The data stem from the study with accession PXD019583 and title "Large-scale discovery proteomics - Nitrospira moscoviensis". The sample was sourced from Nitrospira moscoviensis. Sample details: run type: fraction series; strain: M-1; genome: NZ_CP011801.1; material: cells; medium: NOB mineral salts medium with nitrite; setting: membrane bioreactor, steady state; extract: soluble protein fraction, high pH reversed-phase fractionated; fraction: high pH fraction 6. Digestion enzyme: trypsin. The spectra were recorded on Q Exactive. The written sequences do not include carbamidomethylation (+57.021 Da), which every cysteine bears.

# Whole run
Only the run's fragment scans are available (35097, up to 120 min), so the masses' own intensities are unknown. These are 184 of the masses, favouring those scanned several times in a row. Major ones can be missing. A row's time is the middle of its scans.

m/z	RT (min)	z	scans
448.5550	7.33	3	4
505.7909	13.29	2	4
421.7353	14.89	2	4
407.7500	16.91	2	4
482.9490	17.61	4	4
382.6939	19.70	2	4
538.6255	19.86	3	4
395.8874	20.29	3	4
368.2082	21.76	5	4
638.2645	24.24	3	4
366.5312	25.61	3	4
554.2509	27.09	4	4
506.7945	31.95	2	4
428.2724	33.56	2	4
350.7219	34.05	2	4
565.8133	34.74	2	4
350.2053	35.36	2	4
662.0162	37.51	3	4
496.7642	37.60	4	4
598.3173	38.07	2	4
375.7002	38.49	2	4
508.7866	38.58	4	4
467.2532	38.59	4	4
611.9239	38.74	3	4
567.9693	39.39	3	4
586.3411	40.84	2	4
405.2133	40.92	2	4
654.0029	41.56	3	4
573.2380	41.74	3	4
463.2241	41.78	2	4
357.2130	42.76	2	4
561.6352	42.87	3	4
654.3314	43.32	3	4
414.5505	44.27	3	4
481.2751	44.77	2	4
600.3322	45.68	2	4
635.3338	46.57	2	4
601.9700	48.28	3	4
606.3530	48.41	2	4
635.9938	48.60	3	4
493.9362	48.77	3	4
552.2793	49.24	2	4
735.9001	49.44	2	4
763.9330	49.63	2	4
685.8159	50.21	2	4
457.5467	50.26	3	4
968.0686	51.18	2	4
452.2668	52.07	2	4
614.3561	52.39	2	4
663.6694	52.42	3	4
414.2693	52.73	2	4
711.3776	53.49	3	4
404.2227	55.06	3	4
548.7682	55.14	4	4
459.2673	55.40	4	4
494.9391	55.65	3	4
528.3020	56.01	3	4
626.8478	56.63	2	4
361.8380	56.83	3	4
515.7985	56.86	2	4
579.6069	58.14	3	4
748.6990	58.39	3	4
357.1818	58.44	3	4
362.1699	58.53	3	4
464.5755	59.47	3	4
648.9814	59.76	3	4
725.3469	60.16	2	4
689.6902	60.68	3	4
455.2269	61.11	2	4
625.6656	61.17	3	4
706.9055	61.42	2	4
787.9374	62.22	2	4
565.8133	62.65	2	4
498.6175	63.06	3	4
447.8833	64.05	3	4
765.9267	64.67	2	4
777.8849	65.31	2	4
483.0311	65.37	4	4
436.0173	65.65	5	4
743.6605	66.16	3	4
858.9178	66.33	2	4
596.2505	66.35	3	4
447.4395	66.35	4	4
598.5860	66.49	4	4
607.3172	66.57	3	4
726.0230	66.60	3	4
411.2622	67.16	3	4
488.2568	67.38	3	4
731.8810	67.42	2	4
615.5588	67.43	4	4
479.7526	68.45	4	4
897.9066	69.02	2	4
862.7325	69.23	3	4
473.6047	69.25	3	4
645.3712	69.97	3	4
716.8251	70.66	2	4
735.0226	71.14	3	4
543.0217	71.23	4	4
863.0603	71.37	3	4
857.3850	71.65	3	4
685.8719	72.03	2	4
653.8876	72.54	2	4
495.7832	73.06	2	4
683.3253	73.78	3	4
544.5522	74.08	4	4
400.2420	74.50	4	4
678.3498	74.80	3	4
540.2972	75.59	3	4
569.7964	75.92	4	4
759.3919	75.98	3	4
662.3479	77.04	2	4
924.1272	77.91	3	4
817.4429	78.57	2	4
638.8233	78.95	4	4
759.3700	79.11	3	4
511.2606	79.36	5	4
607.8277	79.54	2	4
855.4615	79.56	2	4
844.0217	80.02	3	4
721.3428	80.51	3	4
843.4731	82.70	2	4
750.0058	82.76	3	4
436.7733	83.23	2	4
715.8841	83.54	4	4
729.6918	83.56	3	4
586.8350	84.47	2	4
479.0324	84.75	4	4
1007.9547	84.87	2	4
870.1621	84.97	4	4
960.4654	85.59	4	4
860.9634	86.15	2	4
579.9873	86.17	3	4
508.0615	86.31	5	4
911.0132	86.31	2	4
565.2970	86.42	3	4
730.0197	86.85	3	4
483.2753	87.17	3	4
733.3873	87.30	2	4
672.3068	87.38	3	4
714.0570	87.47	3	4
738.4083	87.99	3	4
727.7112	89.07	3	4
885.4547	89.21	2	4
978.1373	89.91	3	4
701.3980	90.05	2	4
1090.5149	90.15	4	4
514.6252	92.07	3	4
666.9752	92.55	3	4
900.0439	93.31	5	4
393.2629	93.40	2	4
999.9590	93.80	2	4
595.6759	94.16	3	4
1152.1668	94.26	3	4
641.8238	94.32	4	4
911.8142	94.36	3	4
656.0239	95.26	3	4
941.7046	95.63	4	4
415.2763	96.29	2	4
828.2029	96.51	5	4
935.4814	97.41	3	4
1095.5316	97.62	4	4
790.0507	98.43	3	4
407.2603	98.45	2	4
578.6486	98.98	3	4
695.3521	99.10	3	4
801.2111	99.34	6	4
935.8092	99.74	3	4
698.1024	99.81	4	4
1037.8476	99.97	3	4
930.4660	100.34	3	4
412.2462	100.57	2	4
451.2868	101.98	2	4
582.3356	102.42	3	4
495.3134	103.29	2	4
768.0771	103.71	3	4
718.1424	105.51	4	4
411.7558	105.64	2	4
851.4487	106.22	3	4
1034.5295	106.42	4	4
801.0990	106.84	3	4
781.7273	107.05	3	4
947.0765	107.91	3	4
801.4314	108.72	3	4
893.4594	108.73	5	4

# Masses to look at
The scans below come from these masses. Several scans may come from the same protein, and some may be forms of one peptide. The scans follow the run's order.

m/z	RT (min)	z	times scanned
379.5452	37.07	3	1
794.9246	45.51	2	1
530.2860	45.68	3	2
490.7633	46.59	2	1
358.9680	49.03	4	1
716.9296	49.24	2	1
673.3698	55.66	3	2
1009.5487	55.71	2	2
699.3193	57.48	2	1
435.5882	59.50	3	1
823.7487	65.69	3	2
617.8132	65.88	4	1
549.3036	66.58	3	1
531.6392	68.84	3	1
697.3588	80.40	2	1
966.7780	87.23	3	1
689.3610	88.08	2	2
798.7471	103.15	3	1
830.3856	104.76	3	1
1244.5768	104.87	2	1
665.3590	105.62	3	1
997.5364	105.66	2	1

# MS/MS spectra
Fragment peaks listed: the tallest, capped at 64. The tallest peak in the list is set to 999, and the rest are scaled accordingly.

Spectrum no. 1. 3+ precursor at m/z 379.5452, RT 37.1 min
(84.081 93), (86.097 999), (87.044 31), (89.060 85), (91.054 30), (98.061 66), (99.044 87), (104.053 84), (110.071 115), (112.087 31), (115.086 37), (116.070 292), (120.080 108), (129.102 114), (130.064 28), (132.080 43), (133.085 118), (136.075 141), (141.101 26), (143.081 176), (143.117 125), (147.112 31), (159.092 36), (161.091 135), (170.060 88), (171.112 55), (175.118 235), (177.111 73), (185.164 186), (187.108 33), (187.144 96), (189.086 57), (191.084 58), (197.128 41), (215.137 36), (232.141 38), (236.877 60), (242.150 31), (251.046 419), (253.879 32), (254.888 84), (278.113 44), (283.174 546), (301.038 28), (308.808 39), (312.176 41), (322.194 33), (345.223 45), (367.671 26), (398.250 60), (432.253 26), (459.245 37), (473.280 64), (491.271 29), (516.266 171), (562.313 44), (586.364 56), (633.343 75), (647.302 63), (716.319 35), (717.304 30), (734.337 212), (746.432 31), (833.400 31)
Rank 1: LGGYLAAMGKR
Chance of being right: 99%
Next best: none close
Protein: 2-C-methyl-D-erythritol 2,4-cyclodiphosphate synthase (ispF, A0A0K2GFY9)
Fragment annotation:
86.097 imm L/I
175.118 y1
136.075 imm Y
143.117 a2
84.081 imm K-NH3
104.053 imm M
633.343 y6
171.112 b2
562.313 y5
278.113 internal-GGY
746.432 y7
112.087 imm R-NH3
491.271 y4
Apparently also in the isolation window: STIVSMGFHR (3+, m/z 378.86): b2 189.086, y2 312.176, y3 459.245, y4 516.266, y5 647.302, y6 734.337, y7 833.400

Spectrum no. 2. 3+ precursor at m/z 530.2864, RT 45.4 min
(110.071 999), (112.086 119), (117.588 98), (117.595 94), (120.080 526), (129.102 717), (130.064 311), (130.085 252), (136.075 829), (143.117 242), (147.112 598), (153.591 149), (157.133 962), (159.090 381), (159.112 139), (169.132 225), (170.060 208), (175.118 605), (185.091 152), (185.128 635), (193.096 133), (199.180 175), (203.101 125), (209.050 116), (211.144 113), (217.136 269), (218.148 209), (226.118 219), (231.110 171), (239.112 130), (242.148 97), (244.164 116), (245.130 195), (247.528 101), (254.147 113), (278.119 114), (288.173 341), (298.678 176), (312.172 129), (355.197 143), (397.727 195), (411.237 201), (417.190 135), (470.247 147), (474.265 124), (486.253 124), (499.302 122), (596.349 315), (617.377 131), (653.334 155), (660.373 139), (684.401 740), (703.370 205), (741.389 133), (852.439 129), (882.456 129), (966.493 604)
Rank 1: LAVTTHPQFVNYAK
Chance of being right: 90%
Next best: none close
Protein: Putative methyltransferase (NITMOv2_3391, A0A0K2GFP3)
Fragment annotation:
110.071 imm H
157.133 a2
136.075 imm Y
129.102 y1-H2O
185.128 b2
966.493 y8
147.112 y1
120.080 imm F
130.085 y1-NH3
218.148 y2
653.334 y11^2
741.389 y6

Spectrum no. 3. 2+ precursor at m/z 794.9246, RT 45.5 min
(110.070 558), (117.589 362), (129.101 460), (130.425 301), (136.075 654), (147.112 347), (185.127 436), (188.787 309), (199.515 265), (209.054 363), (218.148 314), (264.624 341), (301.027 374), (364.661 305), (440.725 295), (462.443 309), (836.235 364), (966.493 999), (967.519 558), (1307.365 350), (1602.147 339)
The same neutral mass as scan 2, at another charge and at about the same time. Recurring here: that scan's b2, y1, y2 and y8.
Rank 1: LAVTTHPQFVNYAK
Chance of being right: 90%
Next best: none close
Protein: Putative methyltransferase (NITMOv2_3391, A0A0K2GFP3)
Fragment annotation:
966.493 y8
136.075 imm Y
110.070 imm H
129.101 y1-H2O
185.127 b2
147.112 y1
218.148 y2

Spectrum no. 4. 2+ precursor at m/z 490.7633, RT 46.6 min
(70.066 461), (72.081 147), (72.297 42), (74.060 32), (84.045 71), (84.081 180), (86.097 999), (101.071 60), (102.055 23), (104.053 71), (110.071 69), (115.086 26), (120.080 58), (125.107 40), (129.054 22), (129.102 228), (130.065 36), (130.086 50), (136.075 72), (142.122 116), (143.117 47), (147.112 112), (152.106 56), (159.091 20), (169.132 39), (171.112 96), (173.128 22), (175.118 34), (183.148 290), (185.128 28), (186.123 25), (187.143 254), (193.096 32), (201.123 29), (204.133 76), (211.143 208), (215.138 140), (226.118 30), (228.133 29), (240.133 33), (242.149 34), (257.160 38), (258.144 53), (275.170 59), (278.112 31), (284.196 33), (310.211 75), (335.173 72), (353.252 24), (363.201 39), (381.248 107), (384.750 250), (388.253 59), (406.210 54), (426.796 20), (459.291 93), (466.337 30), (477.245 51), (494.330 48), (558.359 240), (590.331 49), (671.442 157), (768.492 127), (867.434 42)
Against scan 1, this peptide measures about 156.10 Da lighter. Shared peaks include scan 1's b2. Moved by the same mass: that scan's y4 to 335.173 (y3 here), y5 to 406.210 (y4 here), y6 to 477.245 (y5 here), y7 to 590.331 (y6 here).
Rank 1: LGGYLAAMGK
Chance of being right: 99%
Next best: none close
Protein: 2-C-methyl-D-erythritol 2,4-cyclodiphosphate synthase (ispF, A0A0K2GFY9)
Fragment annotation:
86.097 imm L/I
129.102 y1-H2O
84.081 imm K-NH3
147.112 y1
171.112 b2
204.133 y2
335.173 y3
136.075 imm Y
104.053 imm M
406.210 y4
477.245 y5
130.086 y1-NH3
590.331 y6
143.117 a2
867.434 y9
278.112 internal-GGY
228.133 b3
186.123 y2-H2O

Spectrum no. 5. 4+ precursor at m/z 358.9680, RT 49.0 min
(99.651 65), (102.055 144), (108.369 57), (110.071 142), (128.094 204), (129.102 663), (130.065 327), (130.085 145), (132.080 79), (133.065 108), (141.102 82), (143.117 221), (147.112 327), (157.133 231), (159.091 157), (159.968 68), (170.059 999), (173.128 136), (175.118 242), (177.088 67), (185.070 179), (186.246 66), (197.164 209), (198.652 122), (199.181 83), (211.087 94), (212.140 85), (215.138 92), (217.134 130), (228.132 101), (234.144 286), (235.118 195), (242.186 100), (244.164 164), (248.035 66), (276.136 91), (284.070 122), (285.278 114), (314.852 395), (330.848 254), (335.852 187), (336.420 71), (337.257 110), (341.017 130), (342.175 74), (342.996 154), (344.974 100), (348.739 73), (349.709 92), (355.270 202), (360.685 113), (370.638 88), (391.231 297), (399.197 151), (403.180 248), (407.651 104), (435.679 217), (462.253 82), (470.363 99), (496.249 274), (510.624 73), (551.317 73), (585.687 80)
Rank 1: KLILGGIEIPHDK
Chance of being right: 90%
Next best: none close
Protein: 2-C-methyl-D-erythritol 2,4-cyclodiphosphate synthase (ispF, A0A0K2GFY9)
Fragment annotation:
129.102 y1-H2O
147.112 y1
496.249 y4
355.270 b3
399.197 y3
130.085 y1-NH3
102.055 imm E
110.071 imm H
360.685 y6-H2O^2
337.257 b3-H2O
242.186 b2

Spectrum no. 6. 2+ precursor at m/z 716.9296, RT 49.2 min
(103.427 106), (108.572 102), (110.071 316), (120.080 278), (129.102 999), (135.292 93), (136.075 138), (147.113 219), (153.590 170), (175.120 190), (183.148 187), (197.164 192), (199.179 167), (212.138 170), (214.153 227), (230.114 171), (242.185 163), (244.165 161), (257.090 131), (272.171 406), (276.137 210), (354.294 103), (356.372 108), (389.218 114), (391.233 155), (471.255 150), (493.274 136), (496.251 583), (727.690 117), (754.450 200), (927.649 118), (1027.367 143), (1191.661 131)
Same neutral mass as scan 5, in a different charge state and at about the same time. Recurring here: that scan's b2, y1 and y4.
Rank 1: KLILGGIEIPHDK
Chance of being right: 75%
Next best: none close
Protein: 2-C-methyl-D-erythritol 2,4-cyclodiphosphate synthase (ispF, A0A0K2GFY9), if the peptide is right
Fragment annotation:
129.102 y1-H2O
496.251 y4
110.071 imm H
147.113 y1
242.185 b2
1191.661 y11

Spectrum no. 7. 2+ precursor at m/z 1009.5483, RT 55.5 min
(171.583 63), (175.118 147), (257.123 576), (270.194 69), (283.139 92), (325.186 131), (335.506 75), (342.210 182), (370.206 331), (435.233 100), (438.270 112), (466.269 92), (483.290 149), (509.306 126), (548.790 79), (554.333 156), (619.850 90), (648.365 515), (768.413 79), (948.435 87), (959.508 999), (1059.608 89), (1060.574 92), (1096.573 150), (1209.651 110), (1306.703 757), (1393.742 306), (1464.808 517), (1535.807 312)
Rank 1: AGQLLAASPLHPVDTATTVR
Chance of being right: 99%
Next best: none close
Protein: YCII-related domain-containing protein (NITMOv2_0457, A0A0K2G7F8)
Fragment annotation:
959.508 y9
1306.703 y12
257.123 b3
648.365 y6
370.206 b4
1535.807 y15
1393.742 y13
342.210 a4
554.333 b6
1096.573 y10
483.290 b5
175.118 y1
1209.651 y11
435.233 internal-SPLH
466.269 b5-NH3
619.850 b13-NH3^2
768.413 y15^2
548.790 y10^2

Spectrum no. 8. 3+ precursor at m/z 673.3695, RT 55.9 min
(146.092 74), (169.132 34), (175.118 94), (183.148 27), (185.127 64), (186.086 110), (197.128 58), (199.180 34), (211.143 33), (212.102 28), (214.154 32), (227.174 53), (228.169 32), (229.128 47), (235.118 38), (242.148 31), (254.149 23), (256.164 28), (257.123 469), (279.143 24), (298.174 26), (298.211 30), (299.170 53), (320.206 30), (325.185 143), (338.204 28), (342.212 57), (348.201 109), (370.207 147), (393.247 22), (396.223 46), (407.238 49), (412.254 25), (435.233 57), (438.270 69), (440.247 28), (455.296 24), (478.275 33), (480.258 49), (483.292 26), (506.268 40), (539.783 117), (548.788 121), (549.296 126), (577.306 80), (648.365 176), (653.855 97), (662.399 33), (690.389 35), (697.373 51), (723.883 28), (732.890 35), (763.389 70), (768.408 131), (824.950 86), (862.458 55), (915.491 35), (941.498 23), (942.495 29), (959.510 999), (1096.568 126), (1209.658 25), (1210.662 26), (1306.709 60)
Same neutral mass as scan 7, at another charge and at about the same time. Shared peaks include scan 7's y1, y6, y9, y10, y10^2, y11, y12 and y15^2.
Rank 1: AGQLLAASPLHPVDTATTVR
Chance of being right: 99%
Next best: none close
Protein: YCII-related domain-containing protein (NITMOv2_0457, A0A0K2G7F8)
Fragment annotation:
959.510 y9
257.123 b3
648.365 y6
370.207 b4
768.408 y15^2
1096.568 y10
548.788 y10^2
539.783 y10-H2O^2
186.086 internal-GQ
348.201 internal-PLH
653.855 y12^2
175.118 y1
824.950 y16^2
763.389 y7
185.127 internal-LA
1306.709 y12
197.128 internal-PV
435.233 internal-SPLH
342.212 a4
862.458 y8
227.174 internal-LL
299.170 internal-GQL
697.373 y13^2
480.258 y9^2
229.128 a3
235.118 internal-HP
732.890 y14^2
169.132 internal-PV-CO
199.180 internal-LL-CO
211.143 internal-PL
214.154 internal-QL-CO
242.148 internal-QL
298.211 internal-LLA
723.883 y14-H2O^2
256.164 internal-LAA
183.148 internal-PL-CO
298.174 internal-SPL
483.292 b5
1210.662 y11+i
1209.658 y11
412.254 internal-GQLL
455.296 a5
941.498 y9-H2O

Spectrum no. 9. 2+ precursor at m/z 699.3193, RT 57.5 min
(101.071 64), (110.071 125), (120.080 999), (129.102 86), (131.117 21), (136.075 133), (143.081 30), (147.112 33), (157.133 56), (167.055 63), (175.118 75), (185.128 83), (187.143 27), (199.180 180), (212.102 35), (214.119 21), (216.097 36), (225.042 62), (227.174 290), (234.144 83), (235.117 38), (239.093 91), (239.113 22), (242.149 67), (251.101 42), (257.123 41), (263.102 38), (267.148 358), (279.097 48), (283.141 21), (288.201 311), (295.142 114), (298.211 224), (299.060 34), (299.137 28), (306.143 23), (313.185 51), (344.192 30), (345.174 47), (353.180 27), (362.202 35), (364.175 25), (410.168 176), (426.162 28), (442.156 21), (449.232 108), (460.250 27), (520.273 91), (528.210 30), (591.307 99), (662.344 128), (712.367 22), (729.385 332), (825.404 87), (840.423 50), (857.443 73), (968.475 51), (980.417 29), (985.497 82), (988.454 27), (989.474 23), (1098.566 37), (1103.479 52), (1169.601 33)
Rank 1: FFDYYAAASQSK
Chance of being right: 99%
Next best: none close
Protein: Putative methyltransferase (NITMOv2_3391, A0A0K2GFP3)
Fragment annotation:
120.080 imm F
267.148 a2
410.168 b3
136.075 imm Y
662.344 y7
295.142 b2
449.232 y4
591.307 y6
520.273 y5
825.404 y8
129.102 y1-H2O
234.144 y2
101.071 imm Q
279.097 internal-DY
345.174 y3-NH3
251.101 internal-DY-CO
263.102 internal-FD
216.097 internal-SQ
362.202 y3
147.112 y1
344.192 y3-H2O
143.081 internal-AA
426.162 internal-FDY
306.143 internal-YAA
214.119 internal-AAA
442.156 internal-DYY
Apparently also in the isolation window: LLALQQPTAGDLR (2+, m/z 698.40): y1 175.118, b2 227.174, y2 288.201, b3 298.211, y4 460.250, y7 729.385, y8 857.443, y9 985.497

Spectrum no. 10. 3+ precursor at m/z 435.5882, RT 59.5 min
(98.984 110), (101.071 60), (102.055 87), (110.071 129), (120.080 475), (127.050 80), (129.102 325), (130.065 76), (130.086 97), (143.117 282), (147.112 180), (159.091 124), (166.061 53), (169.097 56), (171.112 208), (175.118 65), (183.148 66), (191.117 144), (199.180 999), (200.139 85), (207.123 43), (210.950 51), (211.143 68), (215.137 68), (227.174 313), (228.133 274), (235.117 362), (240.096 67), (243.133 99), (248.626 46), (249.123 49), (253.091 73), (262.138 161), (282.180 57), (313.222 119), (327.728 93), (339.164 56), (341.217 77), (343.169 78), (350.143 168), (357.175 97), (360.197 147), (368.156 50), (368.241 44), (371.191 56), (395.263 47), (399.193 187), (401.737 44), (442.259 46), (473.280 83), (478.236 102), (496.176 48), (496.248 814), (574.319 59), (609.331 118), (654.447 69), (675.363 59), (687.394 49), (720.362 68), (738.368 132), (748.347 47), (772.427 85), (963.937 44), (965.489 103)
Relative to scan 5, the neutral mass is about 128.10 Da lighter. Shared peaks include scan 5's y1, y3 and y4. Moved by the same mass: scan 5's b3 to 227.174 (b2 here).
Rank 1: LILGGIEIPHDK
Chance of being right: 99%
Next best: none close
Protein: 2-C-methyl-D-erythritol 2,4-cyclodiphosphate synthase (ispF, A0A0K2GFY9)
Fragment annotation:
199.180 a2
496.248 y4
235.117 internal-PH
129.102 y1-H2O
227.174 b2
143.117 internal-LG-CO
228.133 internal-LGG
171.112 internal-LG
399.193 y3
147.112 y1
350.143 internal-PHD
262.138 y2
360.197 y10^3
738.368 y6
110.071 imm H
609.331 y5
965.489 y9
478.236 y4-H2O
243.133 internal-IE
130.086 y1-NH3
357.175 internal-GGIE
102.055 imm E
341.217 internal-ILGG
253.091 internal-HD
215.137 internal-IE-CO
720.362 y6-H2O
211.143 internal-IP
183.148 internal-IP-CO
248.626 y4^2
207.123 internal-PH-CO

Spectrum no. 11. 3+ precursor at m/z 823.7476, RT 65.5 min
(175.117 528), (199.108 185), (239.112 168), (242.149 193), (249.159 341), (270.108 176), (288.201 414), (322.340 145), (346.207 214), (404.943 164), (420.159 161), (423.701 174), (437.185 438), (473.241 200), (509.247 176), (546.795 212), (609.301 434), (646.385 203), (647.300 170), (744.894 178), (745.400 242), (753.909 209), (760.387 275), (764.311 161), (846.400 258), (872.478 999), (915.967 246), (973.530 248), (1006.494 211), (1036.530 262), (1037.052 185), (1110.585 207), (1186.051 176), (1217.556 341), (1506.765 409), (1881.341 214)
Rank 1: LYCLQFHPEVAHTPEGSTILR via the M+1 peak
Chance of being right: 90%
Next best: none close
Protein: GMP synthase [glutamine-hydrolyzing] (guaA, A0A0K2GB03)
Fragment annotation:
872.478 y8
175.117 y1
437.185 b3
288.201 y2
1506.765 y14
249.159 a2
973.530 y9
745.400 y14-NH3^2
546.795 y10-H2O^2
753.909 y14^2
1110.585 y10
646.385 y6
242.149 internal-LQ
199.108 internal-TP
744.894 y14-H2O^2
239.112 internal-HT

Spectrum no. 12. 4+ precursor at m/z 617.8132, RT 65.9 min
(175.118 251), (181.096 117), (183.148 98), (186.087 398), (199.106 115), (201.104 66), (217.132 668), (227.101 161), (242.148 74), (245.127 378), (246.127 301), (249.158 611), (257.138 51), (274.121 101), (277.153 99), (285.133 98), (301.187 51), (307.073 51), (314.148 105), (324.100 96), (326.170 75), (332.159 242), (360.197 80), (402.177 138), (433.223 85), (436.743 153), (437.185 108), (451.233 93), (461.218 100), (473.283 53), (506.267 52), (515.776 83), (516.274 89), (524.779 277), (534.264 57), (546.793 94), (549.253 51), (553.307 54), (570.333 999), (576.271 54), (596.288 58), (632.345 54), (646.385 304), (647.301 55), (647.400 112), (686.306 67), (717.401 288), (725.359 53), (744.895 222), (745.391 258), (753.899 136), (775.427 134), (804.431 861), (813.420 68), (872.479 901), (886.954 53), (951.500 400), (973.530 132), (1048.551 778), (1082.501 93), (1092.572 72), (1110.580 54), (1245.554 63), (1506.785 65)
Rank 1: LYCLQFHPEVAHTPEGSTILR
Chance of being right: 90%
Next best: none close
Protein: GMP synthase [glutamine-hydrolyzing] (guaA, A0A0K2GB03)
Fragment annotation:
872.479 y8
249.158 a2
646.385 y6
745.391 y14-H2O^2+i
175.118 y1
744.895 y14-H2O^2
436.743 y8^2
402.177 internal-CLQ
753.899 y14^2
775.427 y7
973.530 y9
437.185 b3
277.153 b2
546.793 y10-H2O^2
1082.501 b19-NH3^2
326.170 internal-PEV
1092.572 y10-H2O
813.420 y15-H2O^2
1506.785 y14
534.264 internal-PEVAH
1110.580 y10
886.954 y16-H2O^2

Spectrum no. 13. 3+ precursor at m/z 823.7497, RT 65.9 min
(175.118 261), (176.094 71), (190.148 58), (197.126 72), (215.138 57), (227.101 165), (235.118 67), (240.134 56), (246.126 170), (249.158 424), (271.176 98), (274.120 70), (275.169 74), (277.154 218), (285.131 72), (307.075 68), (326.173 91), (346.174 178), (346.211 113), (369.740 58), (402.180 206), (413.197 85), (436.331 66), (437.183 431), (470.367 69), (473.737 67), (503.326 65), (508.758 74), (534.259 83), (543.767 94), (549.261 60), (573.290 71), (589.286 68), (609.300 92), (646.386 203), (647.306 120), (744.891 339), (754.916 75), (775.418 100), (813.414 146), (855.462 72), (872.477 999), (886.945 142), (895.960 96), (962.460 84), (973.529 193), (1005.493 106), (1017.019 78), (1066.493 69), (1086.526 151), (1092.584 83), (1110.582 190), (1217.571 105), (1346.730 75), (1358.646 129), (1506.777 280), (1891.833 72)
Rank 1: LYCLQFHPEVAHTPEGSTILR via the M+1 peak
Chance of being right: 99%
Next best: none close
Protein: GMP synthase [glutamine-hydrolyzing] (guaA, A0A0K2GB03)
Fragment annotation:
872.477 y8
437.183 b3
249.158 a2
744.891 y14-H2O^2
1506.777 y14
175.118 y1
277.154 b2
402.180 internal-CLQ
646.386 y6
973.529 y9
1110.582 y10
246.126 internal-CL-CO
227.101 internal-PE
813.414 y15-H2O^2
886.945 y16-H2O^2
1358.646 b11
775.418 y7
271.176 y2-NH3
895.960 y16^2
962.460 b7
1092.584 y10-H2O
197.126 internal-TI-H2O
285.131 internal-FH
855.462 y8-NH3
274.120 internal-CL
235.118 internal-HP
215.138 internal-TI

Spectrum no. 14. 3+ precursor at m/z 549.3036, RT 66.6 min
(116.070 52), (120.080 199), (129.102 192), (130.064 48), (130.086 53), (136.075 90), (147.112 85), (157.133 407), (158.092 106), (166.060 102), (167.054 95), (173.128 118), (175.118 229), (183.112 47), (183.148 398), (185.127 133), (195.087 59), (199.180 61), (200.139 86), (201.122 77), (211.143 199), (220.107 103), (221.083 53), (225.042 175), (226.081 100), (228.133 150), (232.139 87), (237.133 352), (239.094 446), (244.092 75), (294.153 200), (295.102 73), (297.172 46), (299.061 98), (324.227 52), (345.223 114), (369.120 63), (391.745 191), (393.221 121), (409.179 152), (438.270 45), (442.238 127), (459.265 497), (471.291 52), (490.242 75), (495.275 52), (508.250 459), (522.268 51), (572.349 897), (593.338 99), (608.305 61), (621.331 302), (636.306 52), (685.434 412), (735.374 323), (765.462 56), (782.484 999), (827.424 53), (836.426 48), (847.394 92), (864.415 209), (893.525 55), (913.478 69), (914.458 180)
Rank 1: VHGVDINEPLLNLGR
Chance of being right: 99%
Next best: none close
Protein: Putative methyltransferase (NITMOv2_3391, A0A0K2GFP3)
Fragment annotation:
782.484 y7
572.349 y5
459.265 y4
508.250 b5
685.434 y6
183.148 internal-PL-CO
237.133 b2
735.374 b7
621.331 b6
175.118 y1
864.415 b8
294.153 b3
211.143 internal-PL
391.745 y7^2
409.179 internal-HGVD
228.133 internal-IN
442.238 y4-NH3
393.221 b4
345.223 y3
158.092 y1-NH3
226.081 internal-NE-H2O
593.338 a6
847.394 b8-NH3
232.139 y2
200.139 internal-IN-CO
244.092 internal-NE
490.242 b5-H2O
195.087 internal-HG
765.462 y7-NH3
324.227 internal-PLL
836.426 a8
438.270 internal-PLLN

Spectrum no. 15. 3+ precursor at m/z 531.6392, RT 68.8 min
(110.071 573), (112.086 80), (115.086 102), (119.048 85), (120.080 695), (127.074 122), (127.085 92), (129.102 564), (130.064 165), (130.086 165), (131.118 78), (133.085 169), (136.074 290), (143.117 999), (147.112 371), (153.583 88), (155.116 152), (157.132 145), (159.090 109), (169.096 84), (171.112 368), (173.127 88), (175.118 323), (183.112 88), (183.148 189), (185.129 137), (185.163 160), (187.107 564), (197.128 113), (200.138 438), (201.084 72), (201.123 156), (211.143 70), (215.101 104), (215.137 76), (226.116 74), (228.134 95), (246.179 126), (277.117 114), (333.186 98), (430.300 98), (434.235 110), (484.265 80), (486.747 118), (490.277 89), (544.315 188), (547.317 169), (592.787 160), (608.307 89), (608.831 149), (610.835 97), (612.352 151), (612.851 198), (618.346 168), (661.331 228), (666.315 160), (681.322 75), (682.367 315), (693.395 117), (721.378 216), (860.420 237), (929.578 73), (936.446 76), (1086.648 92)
Rank 1: unassigned

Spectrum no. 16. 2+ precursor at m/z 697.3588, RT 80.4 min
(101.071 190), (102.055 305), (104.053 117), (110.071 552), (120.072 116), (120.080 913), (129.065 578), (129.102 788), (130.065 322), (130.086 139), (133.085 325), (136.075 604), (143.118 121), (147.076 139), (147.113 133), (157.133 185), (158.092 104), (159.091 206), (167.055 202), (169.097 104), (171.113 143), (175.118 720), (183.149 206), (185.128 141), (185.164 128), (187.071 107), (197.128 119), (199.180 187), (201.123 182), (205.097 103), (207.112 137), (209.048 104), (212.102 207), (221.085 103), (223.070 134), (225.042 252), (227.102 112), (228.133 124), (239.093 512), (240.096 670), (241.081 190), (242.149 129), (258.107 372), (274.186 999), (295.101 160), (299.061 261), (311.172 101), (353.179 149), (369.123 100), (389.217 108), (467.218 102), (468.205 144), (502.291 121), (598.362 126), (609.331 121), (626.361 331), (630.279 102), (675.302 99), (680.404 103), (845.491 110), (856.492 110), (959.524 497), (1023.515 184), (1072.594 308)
Rank 1: EQLGGFLM[+15.9949]LDVR
Chance of being right: 99%
Next best: none close
Protein: YCII-related domain-containing protein (NITMOv2_0457, A0A0K2G7F8)
Fragment annotation:
274.186 y2
120.080 imm F
175.118 y1
240.096 b2-H2O
959.524 y9-CH4SO
258.107 b2
102.055 a1
241.081 b2-NH3
101.071 imm Q
1023.515 y9
353.179 b3-H2O
468.205 b5-NH3
228.133 internal-LGG
502.291 y4
104.053 imm M
389.217 y3
158.092 y1-NH3
467.218 b5-H2O

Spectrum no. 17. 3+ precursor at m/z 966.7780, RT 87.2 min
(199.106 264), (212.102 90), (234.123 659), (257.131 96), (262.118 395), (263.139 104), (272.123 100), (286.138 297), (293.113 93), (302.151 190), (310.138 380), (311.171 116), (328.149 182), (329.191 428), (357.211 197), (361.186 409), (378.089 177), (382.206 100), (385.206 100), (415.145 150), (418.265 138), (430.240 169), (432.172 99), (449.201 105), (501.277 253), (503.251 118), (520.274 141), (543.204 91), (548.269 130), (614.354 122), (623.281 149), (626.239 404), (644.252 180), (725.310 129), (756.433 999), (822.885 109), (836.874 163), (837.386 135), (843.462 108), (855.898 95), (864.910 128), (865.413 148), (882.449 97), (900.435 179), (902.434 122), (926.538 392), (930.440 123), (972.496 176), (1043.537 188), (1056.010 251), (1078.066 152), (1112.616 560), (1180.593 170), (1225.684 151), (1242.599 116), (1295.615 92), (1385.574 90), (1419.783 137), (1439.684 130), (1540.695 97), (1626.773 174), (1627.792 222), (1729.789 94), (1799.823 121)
Rank 1: NFVYEICGCKPTWTMQSYVDTAVK via the M+1 peak
Chance of being right: 70%
Next best: none close
Protein: GMP synthase [glutamine-hydrolyzing] (guaA, A0A0K2GB03), if the peptide is right
Fragment annotation:
234.123 a2
361.186 b3
262.118 b2
1626.773 y14
418.265 y4
614.354 y6-H2O
1242.599 y11
882.449 y8

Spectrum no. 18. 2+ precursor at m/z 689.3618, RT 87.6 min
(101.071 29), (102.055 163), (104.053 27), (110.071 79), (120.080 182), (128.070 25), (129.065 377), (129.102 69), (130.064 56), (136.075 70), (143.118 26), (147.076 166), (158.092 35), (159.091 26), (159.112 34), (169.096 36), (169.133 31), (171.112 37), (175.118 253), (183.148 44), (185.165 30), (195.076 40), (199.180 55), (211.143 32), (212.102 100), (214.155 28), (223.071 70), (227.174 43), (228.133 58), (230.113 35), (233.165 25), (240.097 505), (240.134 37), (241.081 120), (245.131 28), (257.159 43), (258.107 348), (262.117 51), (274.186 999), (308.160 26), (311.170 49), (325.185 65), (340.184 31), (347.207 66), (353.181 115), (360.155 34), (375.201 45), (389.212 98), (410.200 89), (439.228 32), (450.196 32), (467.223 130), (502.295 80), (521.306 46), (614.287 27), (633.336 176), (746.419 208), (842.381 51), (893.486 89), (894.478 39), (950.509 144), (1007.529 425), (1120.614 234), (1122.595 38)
Relative to scan 16, this peptide measures about 15.99 Da lighter. The peaks in common include scan 16's b2, y1, y2, y3 and y4. Shifted by that mass: that scan's y9 to 1007.529.
Rank 1: EQLGGFLMLDVR
Chance of being right: 99%
Next best: none close
Protein: YCII-related domain-containing protein (NITMOv2_0457, A0A0K2G7F8)
Fragment annotation:
274.186 y2
240.097 b2-H2O
1007.529 y9
258.107 b2
175.118 y1
1120.614 y10
746.419 y6
120.080 imm F
633.336 y5
102.055 a1
950.509 y8
467.223 b5-H2O
241.081 b2-NH3
353.181 b3-H2O
389.212 y3
410.200 b4-H2O
893.486 y7
502.295 y4
228.133 internal-LGG
262.117 internal-GGF
375.201 internal-LGGF
257.159 y2-NH3
171.112 internal-LG
158.092 y1-NH3
230.113 a2
360.155 internal-MLD
101.071 imm Q
245.131 internal-LM
614.287 b6-H2O
104.053 imm M
143.118 internal-LG-CO

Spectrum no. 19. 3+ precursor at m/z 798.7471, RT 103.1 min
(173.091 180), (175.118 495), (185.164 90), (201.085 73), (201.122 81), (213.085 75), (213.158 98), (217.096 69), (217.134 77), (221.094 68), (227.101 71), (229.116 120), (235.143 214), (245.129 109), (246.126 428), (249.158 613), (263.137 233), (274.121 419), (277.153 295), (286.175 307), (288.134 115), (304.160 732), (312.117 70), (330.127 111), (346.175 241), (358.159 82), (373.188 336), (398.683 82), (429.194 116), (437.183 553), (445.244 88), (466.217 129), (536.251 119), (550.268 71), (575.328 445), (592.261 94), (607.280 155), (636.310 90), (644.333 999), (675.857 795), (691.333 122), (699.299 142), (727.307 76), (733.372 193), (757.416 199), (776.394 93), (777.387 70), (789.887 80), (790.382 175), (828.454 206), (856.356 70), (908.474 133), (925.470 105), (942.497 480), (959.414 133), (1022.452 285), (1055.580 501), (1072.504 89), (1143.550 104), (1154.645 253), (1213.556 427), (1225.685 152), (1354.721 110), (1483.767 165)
Rank 1: YLCLVYVEEAVLNAIPKDER
Chance of being right: 99%
Next best: none close
Protein: YCII-related domain-containing protein (NITMOv2_0457, A0A0K2G7F8)
Fragment annotation:
644.333 y5
304.160 y2
249.158 a2
437.183 b3
1055.580 y9
175.118 y1
942.497 y8
246.126 internal-LC-CO
274.121 internal-LC
373.188 internal-CLV
277.153 b2
1154.645 y10
263.137 internal-VY
235.143 internal-VY-CO
828.454 y7
757.416 y6
173.091 internal-EA-CO
1483.767 y13
1225.685 y11
229.116 internal-VE
536.251 internal-CLVY
429.194 internal-VEEA
330.127 internal-EEA
1354.721 y12
925.470 y8-NH3
213.158 internal-LV
185.164 internal-LV-CO
358.159 internal-VEE
201.122 internal-VE-CO
201.085 internal-EA
550.268 b4
312.117 internal-EEA-H2O

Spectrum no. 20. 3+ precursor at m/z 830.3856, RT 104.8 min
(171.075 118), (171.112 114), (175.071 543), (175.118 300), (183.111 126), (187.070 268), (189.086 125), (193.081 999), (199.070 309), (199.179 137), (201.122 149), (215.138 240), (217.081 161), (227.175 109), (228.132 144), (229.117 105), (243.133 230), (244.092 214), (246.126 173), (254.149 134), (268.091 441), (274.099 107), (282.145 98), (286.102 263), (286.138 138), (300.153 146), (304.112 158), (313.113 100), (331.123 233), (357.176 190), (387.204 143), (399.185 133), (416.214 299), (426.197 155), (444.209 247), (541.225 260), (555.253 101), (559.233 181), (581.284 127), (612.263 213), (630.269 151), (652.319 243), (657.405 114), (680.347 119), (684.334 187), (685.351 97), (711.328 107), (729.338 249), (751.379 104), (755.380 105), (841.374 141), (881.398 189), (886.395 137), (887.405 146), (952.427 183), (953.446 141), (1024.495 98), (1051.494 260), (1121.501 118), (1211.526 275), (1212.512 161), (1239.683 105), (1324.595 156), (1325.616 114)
Rank 1: SGEGLDAVGNEAGMIAHAVCLIESS via the M+2 peak
Chance of being right: 80%
Next best: SGEGLDAVGN[+0.9840]EAGMIAHAVCLIESS via the M+1 peak, 10%
Deamidation and a 13C precursor both add about 1 Da.
Protein: 2-C-methyl-D-erythritol 2,4-cyclodiphosphate synthase (ispF, A0A0K2GFY9)
Fragment annotation (first sequence):
193.081 y2
175.071 y2-H2O
416.214 a5
541.225 b6-H2O
729.338 b8
444.209 b5
331.123 b4
244.092 internal-GEG
612.263 b7-H2O
357.176 internal-GEGL
559.233 b6
304.112 y3-H2O
426.197 b5-H2O
630.269 b7
300.153 internal-EGL
228.132 internal-AVG
387.204 internal-CLI
286.138 internal-GLD
711.328 b8-H2O
274.099 b3
313.113 b4-H2O
282.145 internal-EGL-H2O

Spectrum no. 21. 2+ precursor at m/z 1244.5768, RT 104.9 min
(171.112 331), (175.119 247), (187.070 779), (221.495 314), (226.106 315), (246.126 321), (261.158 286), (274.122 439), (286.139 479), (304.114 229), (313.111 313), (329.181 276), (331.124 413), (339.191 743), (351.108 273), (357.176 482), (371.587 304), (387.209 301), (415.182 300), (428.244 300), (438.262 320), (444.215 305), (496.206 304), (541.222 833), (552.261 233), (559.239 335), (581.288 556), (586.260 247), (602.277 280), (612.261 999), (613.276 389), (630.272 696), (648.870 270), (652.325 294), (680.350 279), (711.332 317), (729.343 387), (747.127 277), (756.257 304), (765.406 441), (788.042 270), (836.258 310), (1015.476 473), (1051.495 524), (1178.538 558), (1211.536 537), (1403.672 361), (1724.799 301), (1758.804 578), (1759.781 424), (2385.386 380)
Rank 1: SGEGLDAVGNEAGMIAHAVCLIESS via the M+1 peak
Chance of being right: 90%
Next best: none close
Protein: 2-C-methyl-D-erythritol 2,4-cyclodiphosphate synthase (ispF, A0A0K2GFY9)
Fragment annotation:
612.261 b7-H2O
541.222 b6-H2O
630.272 b7
1758.804 y17
357.176 internal-GEGL
286.139 internal-GLD
1015.476 y9
331.124 b4
729.343 b8
559.239 b6
711.332 b8-H2O
313.111 b4-H2O
444.215 b5
415.182 internal-EGLD
602.277 a7
304.114 y3-H2O

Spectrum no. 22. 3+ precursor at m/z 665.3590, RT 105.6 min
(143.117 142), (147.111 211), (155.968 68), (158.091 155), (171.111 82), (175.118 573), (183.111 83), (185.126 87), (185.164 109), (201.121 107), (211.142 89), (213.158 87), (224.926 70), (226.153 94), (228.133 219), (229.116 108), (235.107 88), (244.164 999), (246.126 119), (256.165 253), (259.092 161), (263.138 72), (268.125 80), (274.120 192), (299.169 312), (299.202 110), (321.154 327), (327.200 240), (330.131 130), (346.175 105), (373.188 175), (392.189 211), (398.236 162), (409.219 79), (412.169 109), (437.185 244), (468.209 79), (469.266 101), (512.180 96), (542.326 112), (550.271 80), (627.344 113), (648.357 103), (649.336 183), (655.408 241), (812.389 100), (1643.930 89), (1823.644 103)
Relative to scan 19, this peptide measures about 400.16 Da lighter. Recurring here: scan 19's b3 and b4. Moved by the same mass: that scan's y5 to 244.164 (y2 here), y8 to 542.326 (y5 here), y9 to 655.408 (y6 here).
Rank 1: YLCLVYVEEAVLNAIPK
Chance of being right: 99%
Next best: none close
Protein: YCII-related domain-containing protein (NITMOv2_0457, A0A0K2G7F8)
Fragment annotation:
244.164 y2
299.169 internal-LNA
437.185 b3
655.408 y6
327.200 internal-VLN
147.111 y1
649.336 b5
373.188 internal-CLV
398.236 internal-AVLN
542.326 y5
469.266 y9-NH3^2
812.389 b6
226.153 y2-H2O
550.271 b4

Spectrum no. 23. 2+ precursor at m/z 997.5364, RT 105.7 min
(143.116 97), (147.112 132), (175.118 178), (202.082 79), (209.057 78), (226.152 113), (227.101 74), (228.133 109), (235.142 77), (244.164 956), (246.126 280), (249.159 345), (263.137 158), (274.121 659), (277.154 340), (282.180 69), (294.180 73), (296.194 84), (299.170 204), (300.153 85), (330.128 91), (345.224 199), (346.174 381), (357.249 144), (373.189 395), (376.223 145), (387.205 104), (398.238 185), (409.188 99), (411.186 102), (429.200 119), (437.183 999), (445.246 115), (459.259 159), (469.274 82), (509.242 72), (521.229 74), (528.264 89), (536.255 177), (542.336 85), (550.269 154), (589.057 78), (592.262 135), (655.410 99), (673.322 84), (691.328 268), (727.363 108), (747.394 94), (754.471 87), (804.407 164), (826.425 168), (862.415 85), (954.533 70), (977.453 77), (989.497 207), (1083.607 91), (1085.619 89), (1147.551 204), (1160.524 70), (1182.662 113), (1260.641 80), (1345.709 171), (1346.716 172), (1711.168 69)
The same neutral mass as scan 22, in a different charge state and at about the same time. The peaks in common include that scan's b3, b4, y1, y2, y5 and y6.
Rank 1: YLCLVYVEEAVLNAIPK
Chance of being right: 99%
Next best: none close
Protein: YCII-related domain-containing protein (NITMOv2_0457, A0A0K2G7F8)
Fragment annotation:
437.183 b3
244.164 y2
373.189 internal-CLV
249.159 a2
277.154 b2
299.170 internal-LNA
398.238 internal-AVLN
536.255 internal-CLVY
550.269 b4
376.223 internal-LVY
357.249 y3
147.112 y1
429.200 internal-VEEA
226.152 y2-H2O
1182.662 y11
387.205 internal-LCL
409.188 a3
655.410 y6
1083.607 y10
330.128 internal-EEA
754.471 y7
300.153 internal-EAV
542.336 y5
469.274 y9-NH3^2
282.180 internal-AIP
Apparently also in the isolation window: SNLDSGVFEAVQAAGITALGLDDSVTDGIR (3+, m/z 997.83): y1 175.118, b2 202.082, y3 345.224, y7 747.394, y9 977.453, y11 1147.551, y12 1260.641

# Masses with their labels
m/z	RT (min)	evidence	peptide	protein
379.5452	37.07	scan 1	LGGYLAAMGKR	ispF
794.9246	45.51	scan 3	LAVTTHPQFVNYAK	Putative methyltransferase (A0A0K2GFP3)
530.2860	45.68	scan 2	LAVTTHPQFVNYAK	Putative methyltransferase (A0A0K2GFP3)
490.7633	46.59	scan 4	LGGYLAAMGK	ispF
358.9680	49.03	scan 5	KLILGGIEIPHDK	ispF
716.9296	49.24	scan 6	KLILGGIEIPHDK (uncertain)	ispF, if the peptide is right
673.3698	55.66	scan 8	AGQLLAASPLHPVDTATTVR	YCII-related domain-containing protein (A0A0K2G7F8)
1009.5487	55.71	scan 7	AGQLLAASPLHPVDTATTVR	YCII-related domain-containing protein (A0A0K2G7F8)
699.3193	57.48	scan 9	FFDYYAAASQSK	Putative methyltransferase (A0A0K2GFP3)
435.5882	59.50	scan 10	LILGGIEIPHDK	ispF
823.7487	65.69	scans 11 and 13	LYCLQFHPEVAHTPEGSTILR via the M+1 peak	guaA
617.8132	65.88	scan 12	LYCLQFHPEVAHTPEGSTILR	guaA
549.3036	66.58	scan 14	VHGVDINEPLLNLGR	Putative methyltransferase (A0A0K2GFP3)
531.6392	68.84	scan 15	unknown	-
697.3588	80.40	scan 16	EQLGGFLM[+15.9949]LDVR	YCII-related domain-containing protein (A0A0K2G7F8)
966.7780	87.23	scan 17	NFVYEICGCKPTWTMQSYVDTAVK via the M+1 peak (uncertain)	guaA, if the peptide is right
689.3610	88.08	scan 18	EQLGGFLMLDVR	YCII-related domain-containing protein (A0A0K2G7F8)
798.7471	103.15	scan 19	YLCLVYVEEAVLNAIPKDER	YCII-related domain-containing protein (A0A0K2G7F8)
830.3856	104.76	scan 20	SGEGLDAVGNEAGMIAHAVCLIESS via the M+2 peak (uncertain)	ispF
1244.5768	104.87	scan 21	SGEGLDAVGNEAGMIAHAVCLIESS via the M+1 peak	ispF
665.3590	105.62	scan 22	YLCLVYVEEAVLNAIPK	YCII-related domain-containing protein (A0A0K2G7F8)
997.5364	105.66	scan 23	YLCLVYVEEAVLNAIPK	YCII-related domain-containing protein (A0A0K2G7F8)

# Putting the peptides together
- Scans 1, 4, 5, 10, 20 and 21: 5 peptides of 2-C-methyl-D-erythritol 2,4-cyclodiphosphate synthase (ispF, A0A0K2GFY9). These scans cover residues 17-29, 105-115 and 133-157 of its 157 residues. Scan 6 may belong here too.
- Scans 2, 3, 9 and 14: 3 peptides of Putative methyltransferase (NITMOv2_3391, A0A0K2GFP3). These scans cover residues 18-29, 80-94 and 187-200 of its 272 residues.
- Scans 7, 8, 16, 18, 19, 22 and 23: 4 peptides of YCII-related domain-containing protein (NITMOv2_0457, A0A0K2G7F8). These scans cover residues 3-22, 39-58 and 76-87 of its 119 residues.